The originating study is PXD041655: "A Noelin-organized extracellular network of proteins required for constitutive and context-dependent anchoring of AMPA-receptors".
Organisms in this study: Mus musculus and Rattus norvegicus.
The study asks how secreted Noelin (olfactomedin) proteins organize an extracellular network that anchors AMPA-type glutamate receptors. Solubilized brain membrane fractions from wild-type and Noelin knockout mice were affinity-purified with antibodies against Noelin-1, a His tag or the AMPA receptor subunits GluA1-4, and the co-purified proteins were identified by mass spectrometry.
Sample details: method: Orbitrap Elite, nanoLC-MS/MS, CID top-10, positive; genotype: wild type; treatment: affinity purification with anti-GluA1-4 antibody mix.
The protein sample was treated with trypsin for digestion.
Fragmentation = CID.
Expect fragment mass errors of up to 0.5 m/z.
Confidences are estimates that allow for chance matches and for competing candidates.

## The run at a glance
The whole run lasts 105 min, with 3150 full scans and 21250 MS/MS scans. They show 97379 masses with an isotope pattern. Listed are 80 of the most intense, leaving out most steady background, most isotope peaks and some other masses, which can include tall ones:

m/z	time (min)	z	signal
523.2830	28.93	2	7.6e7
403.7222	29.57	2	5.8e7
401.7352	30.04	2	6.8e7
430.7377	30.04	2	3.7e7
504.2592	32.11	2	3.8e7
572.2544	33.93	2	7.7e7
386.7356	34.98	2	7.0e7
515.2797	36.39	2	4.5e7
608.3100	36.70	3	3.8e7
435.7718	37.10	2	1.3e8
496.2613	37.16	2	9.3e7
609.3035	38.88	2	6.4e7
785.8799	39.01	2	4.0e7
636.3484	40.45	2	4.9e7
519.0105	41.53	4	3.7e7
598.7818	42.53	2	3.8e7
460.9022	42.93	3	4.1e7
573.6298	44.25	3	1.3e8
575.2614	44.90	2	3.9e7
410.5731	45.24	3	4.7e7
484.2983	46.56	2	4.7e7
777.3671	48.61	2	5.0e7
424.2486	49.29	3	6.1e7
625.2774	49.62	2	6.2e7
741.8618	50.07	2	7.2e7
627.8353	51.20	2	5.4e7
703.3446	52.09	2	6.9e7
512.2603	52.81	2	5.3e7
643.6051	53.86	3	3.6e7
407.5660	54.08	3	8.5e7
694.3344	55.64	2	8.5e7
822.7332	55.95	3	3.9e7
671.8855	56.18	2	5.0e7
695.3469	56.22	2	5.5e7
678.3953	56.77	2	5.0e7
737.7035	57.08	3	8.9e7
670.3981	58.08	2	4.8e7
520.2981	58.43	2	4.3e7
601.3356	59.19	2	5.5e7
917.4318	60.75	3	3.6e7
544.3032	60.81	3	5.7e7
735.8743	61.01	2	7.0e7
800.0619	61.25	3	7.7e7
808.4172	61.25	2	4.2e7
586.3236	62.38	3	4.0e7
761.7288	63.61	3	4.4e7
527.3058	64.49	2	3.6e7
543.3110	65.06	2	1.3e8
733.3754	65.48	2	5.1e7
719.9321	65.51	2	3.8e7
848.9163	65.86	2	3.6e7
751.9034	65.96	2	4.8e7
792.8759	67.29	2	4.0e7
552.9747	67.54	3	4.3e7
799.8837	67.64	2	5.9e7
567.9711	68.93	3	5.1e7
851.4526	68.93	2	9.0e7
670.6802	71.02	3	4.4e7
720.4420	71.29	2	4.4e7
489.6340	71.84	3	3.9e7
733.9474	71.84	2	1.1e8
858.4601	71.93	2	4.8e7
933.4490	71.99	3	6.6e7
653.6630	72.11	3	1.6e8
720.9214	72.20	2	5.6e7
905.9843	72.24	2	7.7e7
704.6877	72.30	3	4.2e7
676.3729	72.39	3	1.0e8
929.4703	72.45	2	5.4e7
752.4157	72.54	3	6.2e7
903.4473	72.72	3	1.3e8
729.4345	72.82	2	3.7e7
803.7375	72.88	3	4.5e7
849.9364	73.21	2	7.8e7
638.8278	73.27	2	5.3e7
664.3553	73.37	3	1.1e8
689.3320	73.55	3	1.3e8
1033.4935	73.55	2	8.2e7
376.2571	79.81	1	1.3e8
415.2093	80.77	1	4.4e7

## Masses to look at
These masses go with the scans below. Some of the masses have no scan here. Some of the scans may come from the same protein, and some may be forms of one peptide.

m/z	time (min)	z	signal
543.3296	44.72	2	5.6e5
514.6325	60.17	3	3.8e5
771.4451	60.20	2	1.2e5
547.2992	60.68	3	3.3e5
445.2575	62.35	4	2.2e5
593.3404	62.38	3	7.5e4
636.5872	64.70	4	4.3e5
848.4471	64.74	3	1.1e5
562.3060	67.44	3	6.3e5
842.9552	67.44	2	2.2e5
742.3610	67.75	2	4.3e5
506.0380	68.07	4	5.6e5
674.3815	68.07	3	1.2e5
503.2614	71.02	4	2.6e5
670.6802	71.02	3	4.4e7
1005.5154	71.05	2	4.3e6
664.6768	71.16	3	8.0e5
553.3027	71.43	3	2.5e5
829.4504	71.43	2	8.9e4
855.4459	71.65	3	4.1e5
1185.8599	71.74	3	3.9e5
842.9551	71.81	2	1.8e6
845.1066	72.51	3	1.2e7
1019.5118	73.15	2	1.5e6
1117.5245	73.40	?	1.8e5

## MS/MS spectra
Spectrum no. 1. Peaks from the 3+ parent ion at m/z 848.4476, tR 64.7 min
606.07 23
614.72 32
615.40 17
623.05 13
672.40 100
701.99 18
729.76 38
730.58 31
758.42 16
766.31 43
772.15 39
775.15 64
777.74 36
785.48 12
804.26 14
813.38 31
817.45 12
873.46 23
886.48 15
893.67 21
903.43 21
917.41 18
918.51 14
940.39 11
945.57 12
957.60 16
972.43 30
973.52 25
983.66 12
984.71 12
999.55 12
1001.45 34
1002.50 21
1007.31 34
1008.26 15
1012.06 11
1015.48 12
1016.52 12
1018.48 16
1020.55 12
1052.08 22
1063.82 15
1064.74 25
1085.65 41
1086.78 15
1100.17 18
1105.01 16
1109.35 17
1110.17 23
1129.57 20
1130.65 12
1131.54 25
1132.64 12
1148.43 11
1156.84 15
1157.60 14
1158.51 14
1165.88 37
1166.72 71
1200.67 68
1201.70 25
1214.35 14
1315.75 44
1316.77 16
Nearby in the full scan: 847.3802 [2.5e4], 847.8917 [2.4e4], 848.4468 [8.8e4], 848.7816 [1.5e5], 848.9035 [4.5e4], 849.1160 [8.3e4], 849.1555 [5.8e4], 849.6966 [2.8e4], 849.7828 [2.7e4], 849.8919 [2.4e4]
Peak assignments: 614.72 b10^2; 672.40 b11^2; 729.76 b12^2; 758.42 y7; 772.15 y14^2; 873.46 y8; 886.48 b7; 893.67 b15^2; 957.60 b16^2; 972.43 y9 or y17^2; 1001.45 b8; 1002.50 b8 iso1; 1007.31 b17^2; 1052.08 y18^2; 1063.82 b18^2; 1085.65 y10; 1086.78 y10 iso1; 1129.57 b9; 1130.65 b9 iso1; 1165.88 y20^2; 1200.67 y11; 1201.70 y11 iso1; 1315.75 y12; 1316.77 y12 iso1
Best match: VILDC(+57.02)ERDKVN(+0.98)DIVDQVITIGK
Confidence: 98%
Protein: Glutamate receptor 2 (Gria2, P23819)

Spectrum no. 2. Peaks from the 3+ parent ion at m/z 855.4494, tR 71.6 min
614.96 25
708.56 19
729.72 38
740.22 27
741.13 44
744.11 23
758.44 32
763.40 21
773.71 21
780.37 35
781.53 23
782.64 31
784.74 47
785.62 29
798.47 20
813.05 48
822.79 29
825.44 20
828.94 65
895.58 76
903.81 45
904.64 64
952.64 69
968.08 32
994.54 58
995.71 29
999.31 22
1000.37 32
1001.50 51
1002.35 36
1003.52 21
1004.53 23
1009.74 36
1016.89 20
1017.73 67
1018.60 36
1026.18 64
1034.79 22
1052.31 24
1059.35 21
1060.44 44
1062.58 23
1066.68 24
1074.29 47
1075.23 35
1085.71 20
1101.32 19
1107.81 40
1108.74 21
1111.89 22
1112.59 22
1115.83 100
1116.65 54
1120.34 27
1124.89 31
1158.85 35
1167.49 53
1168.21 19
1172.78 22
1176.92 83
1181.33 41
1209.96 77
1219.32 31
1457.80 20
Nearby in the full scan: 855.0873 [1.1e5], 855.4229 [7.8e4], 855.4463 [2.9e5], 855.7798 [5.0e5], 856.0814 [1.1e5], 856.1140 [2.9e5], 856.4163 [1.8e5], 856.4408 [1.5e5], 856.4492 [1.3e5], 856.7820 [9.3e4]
Compared with scan 1, the neutral mass is about 21.01 Da heavier. The peaks in common include scan 1's b8, b10^2, b12^2 and y7. Shifted by that mass, divided by the ion's charge: scan 1's b15^2 to 903.81, b16^2 to 968.08, b17^2 to 1017.73, b18^2 to 1074.29, y14^2 to 782.64.
Peak assignments: 614.96 b10^2; 729.72 b12^2; 758.44 y7; 773.71 y14-H2O^2; 782.64 y14^2; 822.79 y21^3; 895.58 y8; 903.81 b15^2; 968.08 b16^2; 994.54 y9; 995.71 y9 iso1; 1001.50 b8; 1002.35 b8 iso1; 1017.73 b17^2; 1062.58 y18^2; 1074.29 b18^2; 1107.81 y10; 1108.74 y10 iso1; 1112.59 b9-NH3; 1120.34 y19^2; 1124.89 b19^2; 1176.92 y20^2; 1181.33 b20^2; 1209.96 b21^2; 1457.80 b12
Best match: VILDC(+57.02)ERDKVNDIVDQVITIGK and a sodium ion in place of a proton (+21.982 Da), position not fixed by the fragments
Confidence: 90%
Protein: Glutamate receptor 2 (Gria2, P23819)

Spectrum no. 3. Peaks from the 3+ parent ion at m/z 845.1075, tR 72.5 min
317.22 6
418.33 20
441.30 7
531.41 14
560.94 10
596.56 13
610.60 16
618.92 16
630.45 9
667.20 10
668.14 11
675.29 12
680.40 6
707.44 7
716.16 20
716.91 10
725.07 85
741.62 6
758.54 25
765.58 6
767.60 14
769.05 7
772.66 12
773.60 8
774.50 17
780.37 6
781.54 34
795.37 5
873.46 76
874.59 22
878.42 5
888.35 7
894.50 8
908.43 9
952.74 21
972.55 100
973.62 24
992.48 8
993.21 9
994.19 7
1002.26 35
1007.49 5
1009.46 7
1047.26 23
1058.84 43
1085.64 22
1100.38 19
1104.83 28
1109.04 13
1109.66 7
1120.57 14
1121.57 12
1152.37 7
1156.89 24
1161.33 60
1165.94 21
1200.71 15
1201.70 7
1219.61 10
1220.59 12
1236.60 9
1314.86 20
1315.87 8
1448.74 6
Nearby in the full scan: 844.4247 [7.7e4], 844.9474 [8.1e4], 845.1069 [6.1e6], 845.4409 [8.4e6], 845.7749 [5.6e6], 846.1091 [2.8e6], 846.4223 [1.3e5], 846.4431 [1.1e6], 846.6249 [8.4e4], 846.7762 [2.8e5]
Compared with scan 1, this peptide measures about 10.02 Da lighter. The peaks in common include that scan's y7, y8, y10 and y11. Moved by the same mass, divided by the ion's charge: scan 1's b11^2 to 667.20, b12^2 to 725.07, b15^2 to 888.35, b16^2 to 952.74, b17^2 to 1002.26.
Peak assignments: 317.22 y3; 418.33 y4; 441.30 b4; 531.41 y5; 560.94 b9^2; 610.60 b10^2; 630.45 y6; 667.20 b11^2; 707.44 y13^2; 725.07 b12^2; 741.62 y7-NH3; 758.54 y7; 774.50 y20^3; 781.54 b13^2; 873.46 y8; 874.59 y8 iso1; 888.35 b15^2; 952.74 b16^2; 972.55 y9; 973.62 y9 iso1; 992.48 b8; 993.21 b17-H2O^2; 1002.26 b17^2; 1047.26 y18^2; 1058.84 b18^2; 1085.64 y10; 1104.83 y19^2; 1109.04 b19^2; 1120.57 b9; 1121.57 b9 iso1; 1161.33 y20^2; 1165.94 b20^2; 1200.71 y11; 1219.61 b10; 1314.86 y12; 1315.87 y12 iso1; 1448.74 b12
Best match: VILDC(+47.98)ERDKVNDIVDQVITIGK
Confidence: 85%
Protein: Glutamate receptor 2 (Gria2, P23819)

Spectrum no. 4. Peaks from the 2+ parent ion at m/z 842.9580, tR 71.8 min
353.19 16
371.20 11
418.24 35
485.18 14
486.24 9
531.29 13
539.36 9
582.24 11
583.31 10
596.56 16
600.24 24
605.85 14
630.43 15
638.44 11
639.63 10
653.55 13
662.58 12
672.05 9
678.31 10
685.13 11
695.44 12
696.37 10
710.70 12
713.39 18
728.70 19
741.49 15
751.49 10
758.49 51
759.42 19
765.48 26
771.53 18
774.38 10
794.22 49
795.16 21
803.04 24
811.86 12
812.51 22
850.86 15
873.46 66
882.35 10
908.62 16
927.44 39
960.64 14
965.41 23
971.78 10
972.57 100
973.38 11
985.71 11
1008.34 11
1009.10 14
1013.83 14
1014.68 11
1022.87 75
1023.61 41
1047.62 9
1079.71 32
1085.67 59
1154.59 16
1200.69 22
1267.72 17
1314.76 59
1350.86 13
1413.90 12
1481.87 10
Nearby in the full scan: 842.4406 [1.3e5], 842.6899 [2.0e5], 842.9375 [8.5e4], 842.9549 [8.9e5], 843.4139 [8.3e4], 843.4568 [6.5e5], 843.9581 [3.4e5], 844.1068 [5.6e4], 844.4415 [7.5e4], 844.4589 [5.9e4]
Relative to scan 3, the neutral mass is about 848.40 Da lighter. The peaks in common include that scan's y5, y6, y7, y8, y9, y10, y11 and y12. Shifted by that mass: scan 3's b10 to 371.20 (b3 here), b12 to 600.24 (b5 here).
Peak assignments: 353.19 b3-H2O; 371.20 b3; 418.24 y4; 485.18 b4; 531.29 y5; 582.24 b5-H2O; 600.24 b5; 630.43 y6; 695.44 b6-H2O; 713.39 b6; 741.49 y7-NH3 or b13^2; 758.49 y7; 759.42 y7 iso1; 771.53 y14^2; 812.51 b7; 873.46 y8; 927.44 b8; 972.57 y9; 973.38 y9 iso1; 1085.67 y10; 1154.59 b10; 1200.69 y11; 1267.72 b11; 1314.76 y12; 1413.90 y13; 1481.87 b13
Best match: (+27.99)-DKVNDIVDQVITIGK
Confidence: 60%
Close rivals: DK(+27.99)VNDIVDQVITIGK, probability 25%
Protein: Glutamate receptor 2 (Gria2, P23819)

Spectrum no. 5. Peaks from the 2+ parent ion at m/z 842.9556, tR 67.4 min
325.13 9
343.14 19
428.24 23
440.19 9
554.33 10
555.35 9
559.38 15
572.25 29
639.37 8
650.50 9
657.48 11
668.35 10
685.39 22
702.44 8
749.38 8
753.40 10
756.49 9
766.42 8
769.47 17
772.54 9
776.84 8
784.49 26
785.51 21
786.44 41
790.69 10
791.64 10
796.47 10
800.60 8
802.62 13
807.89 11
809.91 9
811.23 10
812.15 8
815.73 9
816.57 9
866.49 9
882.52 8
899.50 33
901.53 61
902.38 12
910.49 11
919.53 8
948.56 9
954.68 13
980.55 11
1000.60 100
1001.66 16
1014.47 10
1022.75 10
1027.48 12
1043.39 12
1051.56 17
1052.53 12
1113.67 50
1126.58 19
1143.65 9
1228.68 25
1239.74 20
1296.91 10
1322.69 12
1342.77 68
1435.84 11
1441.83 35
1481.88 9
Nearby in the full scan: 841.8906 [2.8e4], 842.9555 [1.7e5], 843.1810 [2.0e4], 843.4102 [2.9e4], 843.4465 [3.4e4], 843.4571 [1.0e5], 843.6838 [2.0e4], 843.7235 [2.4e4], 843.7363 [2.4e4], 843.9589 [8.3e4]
Peak assignments: 325.13 b3-H2O; 343.14 b3; 428.24 y4-H2O; 440.19 b4-NH3; 554.33 b5-H2O; 559.38 y5; 572.25 b5; 657.48 a6; 668.35 b6-NH3; 685.39 b6; 756.49 a7; 766.42 b7-H2O; 769.47 y7-NH3; 784.49 b7; 786.44 y7; 882.52 b8-NH3; 899.50 b8; 901.53 y8; 902.38 y8 iso1; 1000.60 y9; 1001.66 y9 iso1; 1027.48 b9; 1113.67 y10; 1126.58 b10; 1228.68 y11; 1239.74 b11; 1342.77 y12; 1441.83 y13; 1481.88 b13
Best match: DKVNDIVDQVIT(+27.99)IGK
Confidence: 85%
Protein: Glutamate receptor 2 (Gria2, P23819)

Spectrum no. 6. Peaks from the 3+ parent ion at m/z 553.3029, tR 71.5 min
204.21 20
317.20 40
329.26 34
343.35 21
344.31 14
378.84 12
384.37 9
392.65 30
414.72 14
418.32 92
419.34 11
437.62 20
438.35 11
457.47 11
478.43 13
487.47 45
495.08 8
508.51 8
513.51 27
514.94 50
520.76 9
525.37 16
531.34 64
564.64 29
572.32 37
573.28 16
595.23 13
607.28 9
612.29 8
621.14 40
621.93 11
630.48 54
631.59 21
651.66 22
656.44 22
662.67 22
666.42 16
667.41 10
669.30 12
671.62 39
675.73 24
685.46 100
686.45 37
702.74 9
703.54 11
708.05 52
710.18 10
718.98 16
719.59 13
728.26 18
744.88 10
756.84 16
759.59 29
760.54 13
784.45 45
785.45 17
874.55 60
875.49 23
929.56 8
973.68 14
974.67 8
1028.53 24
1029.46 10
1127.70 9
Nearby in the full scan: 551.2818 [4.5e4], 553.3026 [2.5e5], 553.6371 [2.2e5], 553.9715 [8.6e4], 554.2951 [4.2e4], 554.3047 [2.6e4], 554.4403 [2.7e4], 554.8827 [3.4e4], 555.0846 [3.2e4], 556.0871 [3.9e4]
Against scan 1, the neutral mass is about 885.43 Da lighter. Moved by the same mass, divided by the ion's charge: scan 1's b16^2 to 514.94 (b9^2 here), b17^2 to 564.64 (b10^2 here), b18^2 to 621.14 (b11^2 here).
Peak assignments: 204.21 y2; 317.20 y3; 343.35 b3 or b6^2; 392.65 b7^2; 418.32 y4; 419.34 y4 iso1; 478.43 y9-H2O^2; 487.47 y9^2; 514.94 b9^2; 531.34 y5; 564.64 b10^2; 572.32 b5; 573.28 b5 iso1; 621.14 b11^2; 630.48 y6; 631.59 y6 iso1; 671.62 b12^2; 685.46 b6; 686.45 b6 iso1; 708.05 y13^2; 718.98 b13-H2O^2; 728.26 b13^2; 759.59 y7; 760.54 y7 iso1; 784.45 b7; 785.45 b7 iso1; 874.55 y8; 875.49 y8 iso1; 973.68 y9; 974.67 y9 iso1; 1028.53 b9; 1029.46 b9 iso1; 1127.70 b10
Best match: DKVNDIVDQ(+0.98)VITIGK
Confidence: 98%
Protein: Glutamate receptor 2 (Gria2, P23819)

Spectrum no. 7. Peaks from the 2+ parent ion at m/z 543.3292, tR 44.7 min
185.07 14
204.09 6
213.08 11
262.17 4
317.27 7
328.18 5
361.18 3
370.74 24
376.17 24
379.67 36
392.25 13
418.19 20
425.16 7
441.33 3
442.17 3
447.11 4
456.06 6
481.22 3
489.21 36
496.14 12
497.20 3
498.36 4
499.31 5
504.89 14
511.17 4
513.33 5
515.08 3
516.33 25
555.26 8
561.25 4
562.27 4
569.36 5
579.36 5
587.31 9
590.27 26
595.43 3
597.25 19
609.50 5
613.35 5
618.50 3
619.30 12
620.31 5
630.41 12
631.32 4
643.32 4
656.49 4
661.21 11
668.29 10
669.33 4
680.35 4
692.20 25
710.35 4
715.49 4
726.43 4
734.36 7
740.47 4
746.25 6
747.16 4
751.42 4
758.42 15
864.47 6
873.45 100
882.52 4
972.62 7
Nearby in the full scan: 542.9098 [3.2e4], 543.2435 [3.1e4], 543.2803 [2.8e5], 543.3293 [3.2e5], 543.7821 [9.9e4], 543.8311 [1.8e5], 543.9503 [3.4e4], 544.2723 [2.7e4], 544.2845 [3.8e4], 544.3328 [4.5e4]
Compared with scan 6, the neutral mass is about 572.24 Da lighter. The peaks in common include scan 6's y2, y3, y4 and y6. Shifted by that mass: that scan's b10 to 555.26 (b5 here).
Peak assignments: 185.07 a2; 204.09 y2; 213.08 b2; 317.27 y3; 328.18 b3; 370.74 y7-H2O^2; 379.67 y7^2; 418.19 y4; 513.33 y5-H2O; 555.26 b5; 613.35 y6-NH3; 630.41 y6; 631.32 y6 iso1; 668.29 b6; 669.33 b6 iso1; 740.47 y7-H2O; 751.42 b7-H2O; 758.42 y7; 864.47 b8-H2O; 873.45 y8; 882.52 b8; 972.62 y9
Best match: IVDQVITIGK
Confidence: 99%
Protein: Glutamate receptor 2 (Gria2, P23819)

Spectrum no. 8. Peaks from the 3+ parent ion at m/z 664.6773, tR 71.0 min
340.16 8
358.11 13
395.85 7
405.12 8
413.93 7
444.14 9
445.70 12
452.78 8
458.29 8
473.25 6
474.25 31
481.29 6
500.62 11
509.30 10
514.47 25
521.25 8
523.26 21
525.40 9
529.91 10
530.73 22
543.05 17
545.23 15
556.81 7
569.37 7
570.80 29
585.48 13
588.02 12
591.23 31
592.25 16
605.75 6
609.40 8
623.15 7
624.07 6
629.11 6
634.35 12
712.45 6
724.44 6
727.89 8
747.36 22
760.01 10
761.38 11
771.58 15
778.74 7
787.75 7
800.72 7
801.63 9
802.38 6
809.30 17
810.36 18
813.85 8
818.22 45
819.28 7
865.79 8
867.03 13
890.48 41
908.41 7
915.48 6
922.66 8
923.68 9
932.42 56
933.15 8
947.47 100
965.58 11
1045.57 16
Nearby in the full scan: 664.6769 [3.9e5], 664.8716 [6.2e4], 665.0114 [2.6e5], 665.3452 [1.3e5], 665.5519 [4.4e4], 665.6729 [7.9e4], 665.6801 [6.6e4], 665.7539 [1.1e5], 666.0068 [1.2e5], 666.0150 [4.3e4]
Peak assignments: none
Best match: no reliable match

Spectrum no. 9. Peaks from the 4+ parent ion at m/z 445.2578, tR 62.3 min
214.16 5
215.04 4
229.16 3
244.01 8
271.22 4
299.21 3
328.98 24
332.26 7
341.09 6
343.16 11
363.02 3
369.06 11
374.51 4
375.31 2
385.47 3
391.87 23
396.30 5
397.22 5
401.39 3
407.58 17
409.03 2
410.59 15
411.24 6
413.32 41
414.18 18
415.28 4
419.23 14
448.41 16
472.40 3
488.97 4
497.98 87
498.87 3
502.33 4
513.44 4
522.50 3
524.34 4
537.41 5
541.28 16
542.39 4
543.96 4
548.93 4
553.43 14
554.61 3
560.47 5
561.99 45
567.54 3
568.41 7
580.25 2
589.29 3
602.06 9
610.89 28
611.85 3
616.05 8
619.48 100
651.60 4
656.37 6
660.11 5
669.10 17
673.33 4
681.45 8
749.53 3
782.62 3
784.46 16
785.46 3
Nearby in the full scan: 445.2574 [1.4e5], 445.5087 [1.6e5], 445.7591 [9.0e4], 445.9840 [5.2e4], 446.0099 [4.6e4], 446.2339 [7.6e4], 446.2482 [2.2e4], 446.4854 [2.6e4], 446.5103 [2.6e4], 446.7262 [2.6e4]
Peak assignments: 214.16 b2; 229.16 y2-NH3; 391.87 y7^2; 413.32 y11^3; 448.41 y8^2; 497.98 y9^2; 524.34 b5-NH3; 541.28 b5; 542.39 b5 iso1; 561.99 y10^2; 568.41 y5; 619.48 y11^2; 656.37 b6; 669.10 y12^2; 681.45 y6; 784.46 b7; 785.46 b7 iso1
Best match: VNDIVDQVITIGKHVK
Confidence: 99%
Protein: Glutamate receptor 2 (Gria2, P23819)

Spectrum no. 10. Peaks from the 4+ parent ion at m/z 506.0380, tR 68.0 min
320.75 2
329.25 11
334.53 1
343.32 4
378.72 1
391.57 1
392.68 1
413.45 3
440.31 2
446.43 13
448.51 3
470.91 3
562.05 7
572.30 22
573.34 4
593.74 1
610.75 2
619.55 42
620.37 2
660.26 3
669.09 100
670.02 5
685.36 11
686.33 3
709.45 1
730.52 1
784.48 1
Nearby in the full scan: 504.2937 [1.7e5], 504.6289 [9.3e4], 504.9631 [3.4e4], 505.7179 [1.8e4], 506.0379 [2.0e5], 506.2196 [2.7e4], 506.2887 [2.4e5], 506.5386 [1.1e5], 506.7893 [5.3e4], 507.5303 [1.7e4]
Compared with scan 9, the neutral mass is about 243.12 Da heavier. Recurring here: that scan's y8^2, y10^2, y11^2, y11^3 and y12^2.
Peak assignments: 413.45 y11^3; 446.43 y12^3; 448.51 y8^2; 562.05 y10^2; 572.30 b5; 573.34 b5 iso1; 619.55 y11^2; 669.09 y12^2; 685.36 b6; 686.33 b6 iso1
Best match: DKVNDIVDQVITIGKHVK
Confidence: 90%
Protein: Glutamate receptor 2 (Gria2, P23819)

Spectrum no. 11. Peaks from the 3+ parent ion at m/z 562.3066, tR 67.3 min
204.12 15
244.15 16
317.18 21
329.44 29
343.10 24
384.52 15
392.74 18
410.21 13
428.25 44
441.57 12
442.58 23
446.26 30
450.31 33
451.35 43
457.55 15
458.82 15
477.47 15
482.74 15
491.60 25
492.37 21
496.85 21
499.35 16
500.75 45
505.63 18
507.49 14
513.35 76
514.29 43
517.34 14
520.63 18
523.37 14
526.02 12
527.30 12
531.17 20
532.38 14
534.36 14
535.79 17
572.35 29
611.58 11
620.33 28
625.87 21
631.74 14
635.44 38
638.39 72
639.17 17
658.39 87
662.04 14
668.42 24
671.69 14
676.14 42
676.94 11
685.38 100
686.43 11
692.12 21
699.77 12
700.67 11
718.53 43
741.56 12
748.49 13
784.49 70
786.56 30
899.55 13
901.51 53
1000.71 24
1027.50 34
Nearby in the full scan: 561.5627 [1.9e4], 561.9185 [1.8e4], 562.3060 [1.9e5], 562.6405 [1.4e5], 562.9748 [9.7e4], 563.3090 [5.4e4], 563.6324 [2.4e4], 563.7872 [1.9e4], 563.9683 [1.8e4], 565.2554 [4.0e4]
The same neutral mass as scan 5, in a different charge state and at about the same time. Shared peaks include scan 5's b5, b6, b7, b8, b9, y7, y8 and y9.
Peak assignments: 204.12 y2; 244.15 b2; 317.18 y3; 343.10 b6^2 or b3; 392.74 b7^2; 446.26 y4; 450.31 b8^2; 451.35 y8^2; 500.75 y9^2; 572.35 b5; 620.33 b11^2; 658.39 y6; 685.38 b6; 686.43 b6 iso1; 741.56 b13^2; 784.49 b7; 786.56 y7; 899.55 b8; 901.51 y8; 1000.71 y9; 1027.50 b9
Best match: DKVNDIVDQVIT(+27.99)IGK
Confidence: 90%
Protein: Glutamate receptor 2 (Gria2, P23819)

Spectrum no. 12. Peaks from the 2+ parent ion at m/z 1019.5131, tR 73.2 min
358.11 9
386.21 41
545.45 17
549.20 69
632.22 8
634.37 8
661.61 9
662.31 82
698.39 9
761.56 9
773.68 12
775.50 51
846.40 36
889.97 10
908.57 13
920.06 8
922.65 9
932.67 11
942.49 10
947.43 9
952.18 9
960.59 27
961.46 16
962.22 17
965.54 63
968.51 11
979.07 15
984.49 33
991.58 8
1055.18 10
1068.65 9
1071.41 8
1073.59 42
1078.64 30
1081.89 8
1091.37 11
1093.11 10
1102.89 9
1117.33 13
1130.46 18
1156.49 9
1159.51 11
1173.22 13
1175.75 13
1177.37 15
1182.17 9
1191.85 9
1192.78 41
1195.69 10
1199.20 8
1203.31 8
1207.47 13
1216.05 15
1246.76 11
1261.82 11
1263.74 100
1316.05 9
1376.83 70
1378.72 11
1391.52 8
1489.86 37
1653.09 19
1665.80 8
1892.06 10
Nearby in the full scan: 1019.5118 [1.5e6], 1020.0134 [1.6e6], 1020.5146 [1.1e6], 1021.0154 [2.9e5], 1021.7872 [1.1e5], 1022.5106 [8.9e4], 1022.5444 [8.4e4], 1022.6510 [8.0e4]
Peak assignments: 358.11 a3; 386.21 b3; 545.45 y5; 549.20 b4; 632.22 y12^2; 634.37 a5; 662.31 b5; 761.56 y7; 775.50 b6; 846.40 b7; 889.97 b16^2; 908.57 y8; 942.49 b8-H2O; 960.59 b8; 961.46 b8 iso1; 965.54 y9; 1073.59 b9; 1078.64 y10; 1175.75 y11-NH3; 1192.78 y11; 1246.76 y12-NH3; 1263.74 y12; 1376.83 y13; 1378.72 b12; 1489.86 y14; 1653.09 y15; 1665.80 b15; 1892.06 b17
Best match: (+27.99)-GYHYIIANLGFTDGDLLK
Confidence: 85%
Protein: Glutamate receptor 2 (Gria2, P23819)

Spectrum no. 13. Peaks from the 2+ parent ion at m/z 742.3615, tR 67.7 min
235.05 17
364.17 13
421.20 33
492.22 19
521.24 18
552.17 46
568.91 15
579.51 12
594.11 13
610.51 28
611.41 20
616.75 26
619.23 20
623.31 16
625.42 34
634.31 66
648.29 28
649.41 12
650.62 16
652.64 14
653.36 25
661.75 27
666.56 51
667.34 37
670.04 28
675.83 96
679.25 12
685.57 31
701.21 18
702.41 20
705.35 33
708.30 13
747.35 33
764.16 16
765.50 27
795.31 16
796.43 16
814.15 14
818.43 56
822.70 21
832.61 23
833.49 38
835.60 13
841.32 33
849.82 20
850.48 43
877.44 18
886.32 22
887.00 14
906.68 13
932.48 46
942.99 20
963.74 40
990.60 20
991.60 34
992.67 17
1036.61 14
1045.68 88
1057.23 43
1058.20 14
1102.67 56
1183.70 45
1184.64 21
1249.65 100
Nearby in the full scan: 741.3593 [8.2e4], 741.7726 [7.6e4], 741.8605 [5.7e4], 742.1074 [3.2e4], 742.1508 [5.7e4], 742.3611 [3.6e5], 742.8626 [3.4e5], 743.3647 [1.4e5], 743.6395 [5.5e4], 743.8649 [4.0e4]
Peak assignments: 235.05 y2; 364.17 y3-H2O; 421.20 y4-H2O; 521.24 b4; 552.17 y5; 625.42 b11^2; 634.31 b5; 648.29 y6-H2O; 649.41 y6-H2O iso1; 675.83 b12^2; 747.35 b6; 818.43 b7; 850.48 y8; 932.48 b8; 1045.68 b9; 1102.67 b10; 1249.65 b11
Best match: GYHYIIANLGFTD
Confidence: 99%
Protein: Glutamate receptor 2 (Gria2, P23819)

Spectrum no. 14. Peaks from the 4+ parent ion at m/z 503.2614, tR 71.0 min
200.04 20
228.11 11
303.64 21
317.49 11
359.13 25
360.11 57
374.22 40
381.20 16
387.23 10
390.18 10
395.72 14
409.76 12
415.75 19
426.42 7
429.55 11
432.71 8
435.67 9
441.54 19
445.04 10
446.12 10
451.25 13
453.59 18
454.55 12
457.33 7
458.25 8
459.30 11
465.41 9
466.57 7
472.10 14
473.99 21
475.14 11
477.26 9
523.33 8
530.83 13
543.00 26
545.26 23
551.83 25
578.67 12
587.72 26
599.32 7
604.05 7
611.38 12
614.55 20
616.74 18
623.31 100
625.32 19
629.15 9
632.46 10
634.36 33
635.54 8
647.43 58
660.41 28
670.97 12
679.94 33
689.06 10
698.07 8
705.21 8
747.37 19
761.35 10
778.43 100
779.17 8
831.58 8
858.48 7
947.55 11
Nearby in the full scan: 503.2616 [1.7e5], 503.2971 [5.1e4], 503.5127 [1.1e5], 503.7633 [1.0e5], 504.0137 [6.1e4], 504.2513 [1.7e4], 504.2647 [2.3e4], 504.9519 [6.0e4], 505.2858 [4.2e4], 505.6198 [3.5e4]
Against scan 12, the neutral mass is about 28.00 Da lighter. Recurring here: that scan's y5, y7 and y12^2. Moved by the same mass: that scan's b5 to 634.36, b6 to 747.37.
Peak assignments: 374.22 b6^2; 409.76 b7^2; 523.33 b9^2; 545.26 y5; 551.83 b10^2; 623.31 y12-H2O^2; 625.32 b11^2; 632.46 y12^2; 634.36 b5; 635.54 b5 iso1; 660.41 y6; 679.94 y13-H2O^2; 689.06 y13^2; 747.37 b6; 761.35 y7
Best match: GYHYIIANLGFTDGDLLK
Confidence: 99%
Protein: Glutamate receptor 2 (Gria2, P23819)

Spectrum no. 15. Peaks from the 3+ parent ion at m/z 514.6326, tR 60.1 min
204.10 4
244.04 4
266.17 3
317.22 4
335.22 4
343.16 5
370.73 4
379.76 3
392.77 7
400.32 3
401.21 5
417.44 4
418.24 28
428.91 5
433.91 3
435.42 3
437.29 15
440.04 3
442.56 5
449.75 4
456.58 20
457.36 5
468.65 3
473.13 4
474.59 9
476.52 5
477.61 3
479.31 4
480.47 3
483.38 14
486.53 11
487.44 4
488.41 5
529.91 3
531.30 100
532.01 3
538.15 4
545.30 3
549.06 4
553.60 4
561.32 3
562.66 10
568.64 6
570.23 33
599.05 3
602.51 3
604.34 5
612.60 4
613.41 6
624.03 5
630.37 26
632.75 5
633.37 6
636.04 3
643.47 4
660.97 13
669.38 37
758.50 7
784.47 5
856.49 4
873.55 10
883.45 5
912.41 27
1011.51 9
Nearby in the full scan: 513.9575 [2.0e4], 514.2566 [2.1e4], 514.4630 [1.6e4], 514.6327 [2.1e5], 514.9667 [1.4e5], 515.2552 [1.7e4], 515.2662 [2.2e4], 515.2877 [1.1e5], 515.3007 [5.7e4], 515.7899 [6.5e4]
Against scan 7, this peptide measures about 456.23 Da heavier. The peaks in common include scan 7's y2, y3, y4, y6, y7, y7^2 and y8. Moved by the same mass: scan 7's b2 to 669.38 (b6 here), b3 to 784.47 (b7 here), b5 to 1011.51 (b9 here).
Peak assignments: 204.10 y2; 317.22 y3; 379.76 y7^2; 392.77 b7^2; 401.21 y4-NH3; 418.24 y4; 437.29 y8^2; 456.58 b8^2; 486.53 y9^2; 531.30 y5; 562.66 b10^2; 570.23 b5; 630.37 y6; 660.97 b12-H2O^2; 669.38 b6; 758.50 y7; 784.47 b7; 873.55 y8; 912.41 b8; 1011.51 b9
Best match: KVNDIVDQVITIGK
Confidence: 99%
Protein: Glutamate receptor 2 (Gria2, P23819)

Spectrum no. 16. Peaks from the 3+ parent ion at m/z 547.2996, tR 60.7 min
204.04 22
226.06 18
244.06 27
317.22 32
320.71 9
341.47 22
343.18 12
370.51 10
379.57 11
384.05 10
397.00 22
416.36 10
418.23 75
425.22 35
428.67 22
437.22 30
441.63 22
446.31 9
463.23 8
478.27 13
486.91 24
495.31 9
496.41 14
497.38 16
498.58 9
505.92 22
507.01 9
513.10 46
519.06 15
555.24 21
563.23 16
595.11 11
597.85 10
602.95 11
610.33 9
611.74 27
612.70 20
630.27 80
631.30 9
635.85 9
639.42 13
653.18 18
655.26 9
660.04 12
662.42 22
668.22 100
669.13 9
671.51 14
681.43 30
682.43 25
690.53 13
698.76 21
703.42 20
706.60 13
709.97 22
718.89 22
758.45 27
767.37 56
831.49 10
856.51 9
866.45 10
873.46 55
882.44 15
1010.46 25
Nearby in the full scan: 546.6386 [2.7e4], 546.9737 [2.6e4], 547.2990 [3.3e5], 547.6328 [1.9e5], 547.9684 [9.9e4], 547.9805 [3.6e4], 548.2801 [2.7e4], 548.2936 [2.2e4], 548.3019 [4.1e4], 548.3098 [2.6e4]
Relative to scan 6, the neutral mass is about 18.01 Da lighter. The peaks in common include scan 6's y2, y3, y4 and y6. Moved by the same mass, divided by the ion's charge: that scan's b9 to 1010.46, b9^2 to 505.92, b11^2 to 611.74, b12^2 to 662.42, b13^2 to 718.89.
Peak assignments: 204.04 y2; 226.06 b2-H2O; 244.06 b2; 317.22 y3; 343.18 b3; 418.23 y4; 437.22 y8^2; 441.63 b8^2; 486.91 y9^2; 505.92 b9^2; 555.24 b5 or b10^2; 602.95 b11-H2O^2; 611.74 b11^2; 630.27 y6; 631.30 y6 iso1; 662.42 b12^2; 668.22 b6; 669.13 b6 iso1; 698.76 y13^2; 709.97 b13-H2O^2; 718.89 b13^2; 758.45 y7; 767.37 b7; 873.46 y8; 882.44 b8; 1010.46 b9
Best match: DKVN(-17.03)DIVDQVITIGK
Confidence: 70%
Protein: Glutamate receptor 2 (Gria2, P23819), if the peptide is right

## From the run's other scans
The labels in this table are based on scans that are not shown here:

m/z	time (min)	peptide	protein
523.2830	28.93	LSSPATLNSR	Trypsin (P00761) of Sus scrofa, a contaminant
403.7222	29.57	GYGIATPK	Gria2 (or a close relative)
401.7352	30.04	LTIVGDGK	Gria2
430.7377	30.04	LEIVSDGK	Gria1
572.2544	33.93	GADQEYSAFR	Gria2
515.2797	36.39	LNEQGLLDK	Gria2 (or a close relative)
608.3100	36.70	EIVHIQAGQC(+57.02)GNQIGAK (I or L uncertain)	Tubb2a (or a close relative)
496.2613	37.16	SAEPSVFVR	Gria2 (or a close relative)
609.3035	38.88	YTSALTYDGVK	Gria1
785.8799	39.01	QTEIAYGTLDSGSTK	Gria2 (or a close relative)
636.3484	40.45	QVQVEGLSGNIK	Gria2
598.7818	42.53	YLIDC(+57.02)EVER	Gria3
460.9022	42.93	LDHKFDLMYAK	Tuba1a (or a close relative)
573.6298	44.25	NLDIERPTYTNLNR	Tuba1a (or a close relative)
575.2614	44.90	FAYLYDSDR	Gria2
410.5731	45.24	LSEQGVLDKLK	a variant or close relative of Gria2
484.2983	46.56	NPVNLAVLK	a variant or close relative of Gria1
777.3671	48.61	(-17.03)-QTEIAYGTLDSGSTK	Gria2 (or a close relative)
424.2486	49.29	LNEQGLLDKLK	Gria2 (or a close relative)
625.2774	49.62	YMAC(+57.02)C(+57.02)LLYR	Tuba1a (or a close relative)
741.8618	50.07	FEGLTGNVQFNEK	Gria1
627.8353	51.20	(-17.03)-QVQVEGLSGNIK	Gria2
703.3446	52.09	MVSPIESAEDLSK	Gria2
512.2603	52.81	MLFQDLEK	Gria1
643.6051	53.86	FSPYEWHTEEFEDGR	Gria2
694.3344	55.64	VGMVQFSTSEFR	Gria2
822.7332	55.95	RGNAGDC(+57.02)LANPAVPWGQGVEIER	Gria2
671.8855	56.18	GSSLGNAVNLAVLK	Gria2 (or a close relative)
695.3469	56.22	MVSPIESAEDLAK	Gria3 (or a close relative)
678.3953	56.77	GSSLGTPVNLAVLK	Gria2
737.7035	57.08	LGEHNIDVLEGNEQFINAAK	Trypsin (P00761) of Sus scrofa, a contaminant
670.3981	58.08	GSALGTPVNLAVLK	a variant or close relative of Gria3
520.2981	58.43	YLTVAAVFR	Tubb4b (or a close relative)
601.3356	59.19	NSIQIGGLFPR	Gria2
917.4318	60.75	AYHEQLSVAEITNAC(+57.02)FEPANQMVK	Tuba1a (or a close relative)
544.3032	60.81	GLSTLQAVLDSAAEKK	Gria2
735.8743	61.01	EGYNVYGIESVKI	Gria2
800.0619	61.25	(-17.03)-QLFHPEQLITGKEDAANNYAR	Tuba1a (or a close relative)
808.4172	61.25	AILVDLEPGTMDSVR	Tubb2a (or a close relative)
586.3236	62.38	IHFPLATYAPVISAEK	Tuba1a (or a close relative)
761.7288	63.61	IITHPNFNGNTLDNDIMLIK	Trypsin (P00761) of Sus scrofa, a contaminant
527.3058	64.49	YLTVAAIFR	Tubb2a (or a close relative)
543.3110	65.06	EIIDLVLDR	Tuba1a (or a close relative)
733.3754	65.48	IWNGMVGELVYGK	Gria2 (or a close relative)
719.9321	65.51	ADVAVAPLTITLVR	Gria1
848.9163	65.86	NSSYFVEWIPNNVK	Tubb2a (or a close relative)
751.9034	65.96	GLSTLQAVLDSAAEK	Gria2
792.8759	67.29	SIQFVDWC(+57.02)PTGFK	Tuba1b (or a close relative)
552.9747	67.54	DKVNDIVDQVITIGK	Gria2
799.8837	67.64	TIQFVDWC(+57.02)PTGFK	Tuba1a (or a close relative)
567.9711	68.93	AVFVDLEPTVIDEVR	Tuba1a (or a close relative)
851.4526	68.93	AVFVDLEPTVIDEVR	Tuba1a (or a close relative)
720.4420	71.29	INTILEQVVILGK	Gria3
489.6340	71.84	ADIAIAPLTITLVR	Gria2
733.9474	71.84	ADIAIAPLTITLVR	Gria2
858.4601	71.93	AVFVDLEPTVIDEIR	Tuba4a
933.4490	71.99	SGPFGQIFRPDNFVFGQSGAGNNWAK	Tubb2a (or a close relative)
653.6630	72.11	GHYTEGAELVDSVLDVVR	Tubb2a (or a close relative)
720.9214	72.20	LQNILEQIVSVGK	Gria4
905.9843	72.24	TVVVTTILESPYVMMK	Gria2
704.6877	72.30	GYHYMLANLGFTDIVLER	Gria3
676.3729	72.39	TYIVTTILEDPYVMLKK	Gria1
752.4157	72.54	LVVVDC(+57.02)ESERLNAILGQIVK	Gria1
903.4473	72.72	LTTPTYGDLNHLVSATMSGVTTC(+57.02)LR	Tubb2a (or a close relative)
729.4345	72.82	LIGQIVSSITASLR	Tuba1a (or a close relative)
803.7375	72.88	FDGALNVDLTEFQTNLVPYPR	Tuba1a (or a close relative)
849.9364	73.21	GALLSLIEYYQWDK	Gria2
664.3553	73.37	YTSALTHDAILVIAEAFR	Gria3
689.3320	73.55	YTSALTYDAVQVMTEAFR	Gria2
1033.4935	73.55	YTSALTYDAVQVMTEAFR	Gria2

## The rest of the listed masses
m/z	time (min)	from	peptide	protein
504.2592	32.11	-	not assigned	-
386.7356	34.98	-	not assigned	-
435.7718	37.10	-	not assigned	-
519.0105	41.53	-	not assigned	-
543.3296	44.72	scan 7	IVDQVITIGK	Gria2
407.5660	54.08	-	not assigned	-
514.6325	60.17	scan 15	KVNDIVDQVITIGK	Gria2
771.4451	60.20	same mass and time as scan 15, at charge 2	KVNDIVDQVITIGK	Gria2
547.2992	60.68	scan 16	DKVN(-17.03)DIVDQVITIGK (uncertain)	Gria2, if the peptide is right
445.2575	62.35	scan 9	VNDIVDQVITIGKHVK	Gria2
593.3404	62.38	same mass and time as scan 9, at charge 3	VNDIVDQVITIGKHVK	Gria2
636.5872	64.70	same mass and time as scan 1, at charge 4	VILDC(+57.02)ERDKVN(+0.98)DIVDQVITIGK	Gria2
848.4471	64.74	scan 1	VILDC(+57.02)ERDKVN(+0.98)DIVDQVITIGK	Gria2
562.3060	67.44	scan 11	DKVNDIVDQVIT(+27.99)IGK	Gria2
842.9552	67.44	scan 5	DKVNDIVDQVIT(+27.99)IGK	Gria2
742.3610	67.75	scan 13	GYHYIIANLGFTD	Gria2
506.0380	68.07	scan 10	DKVNDIVDQVITIGKHVK	Gria2
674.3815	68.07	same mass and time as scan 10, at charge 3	DKVNDIVDQVITIGKHVK	Gria2
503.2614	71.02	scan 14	GYHYIIANLGFTDGDLLK	Gria2
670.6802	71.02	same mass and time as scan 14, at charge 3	GYHYIIANLGFTDGDLLK	Gria2
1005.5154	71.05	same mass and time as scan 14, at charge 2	GYHYIIANLGFTDGDLLK	Gria2
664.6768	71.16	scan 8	not assigned	-
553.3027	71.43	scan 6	DKVNDIVDQ(+0.98)VITIGK	Gria2
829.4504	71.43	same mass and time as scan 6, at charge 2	DKVNDIVDQ(+0.98)VITIGK	Gria2
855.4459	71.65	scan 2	VILDC(+57.02)ERDKVNDIVDQVITIGK with a sodium ion in place of a proton (+21.982 Da); the site is not settled	Gria2
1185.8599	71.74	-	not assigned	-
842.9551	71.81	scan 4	(+27.99)-DKVNDIVDQVITIGK (site uncertain)	Gria2
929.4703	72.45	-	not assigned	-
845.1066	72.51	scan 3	VILDC(+47.98)ERDKVNDIVDQVITIGK	Gria2
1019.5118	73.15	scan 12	(+27.99)-GYHYIIANLGFTDGDLLK	Gria2
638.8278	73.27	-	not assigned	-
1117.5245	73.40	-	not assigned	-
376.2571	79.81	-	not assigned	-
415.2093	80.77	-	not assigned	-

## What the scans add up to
- Scans 1, 2, 3, 4, 5, 6, 7, 9, 10, 11, 12, 13, 14 and 15: 8 peptides of Glutamate receptor 2 (Gria2, P23819). These scans cover residues 207-249 of its 883 residues. Scan 16 may belong here too.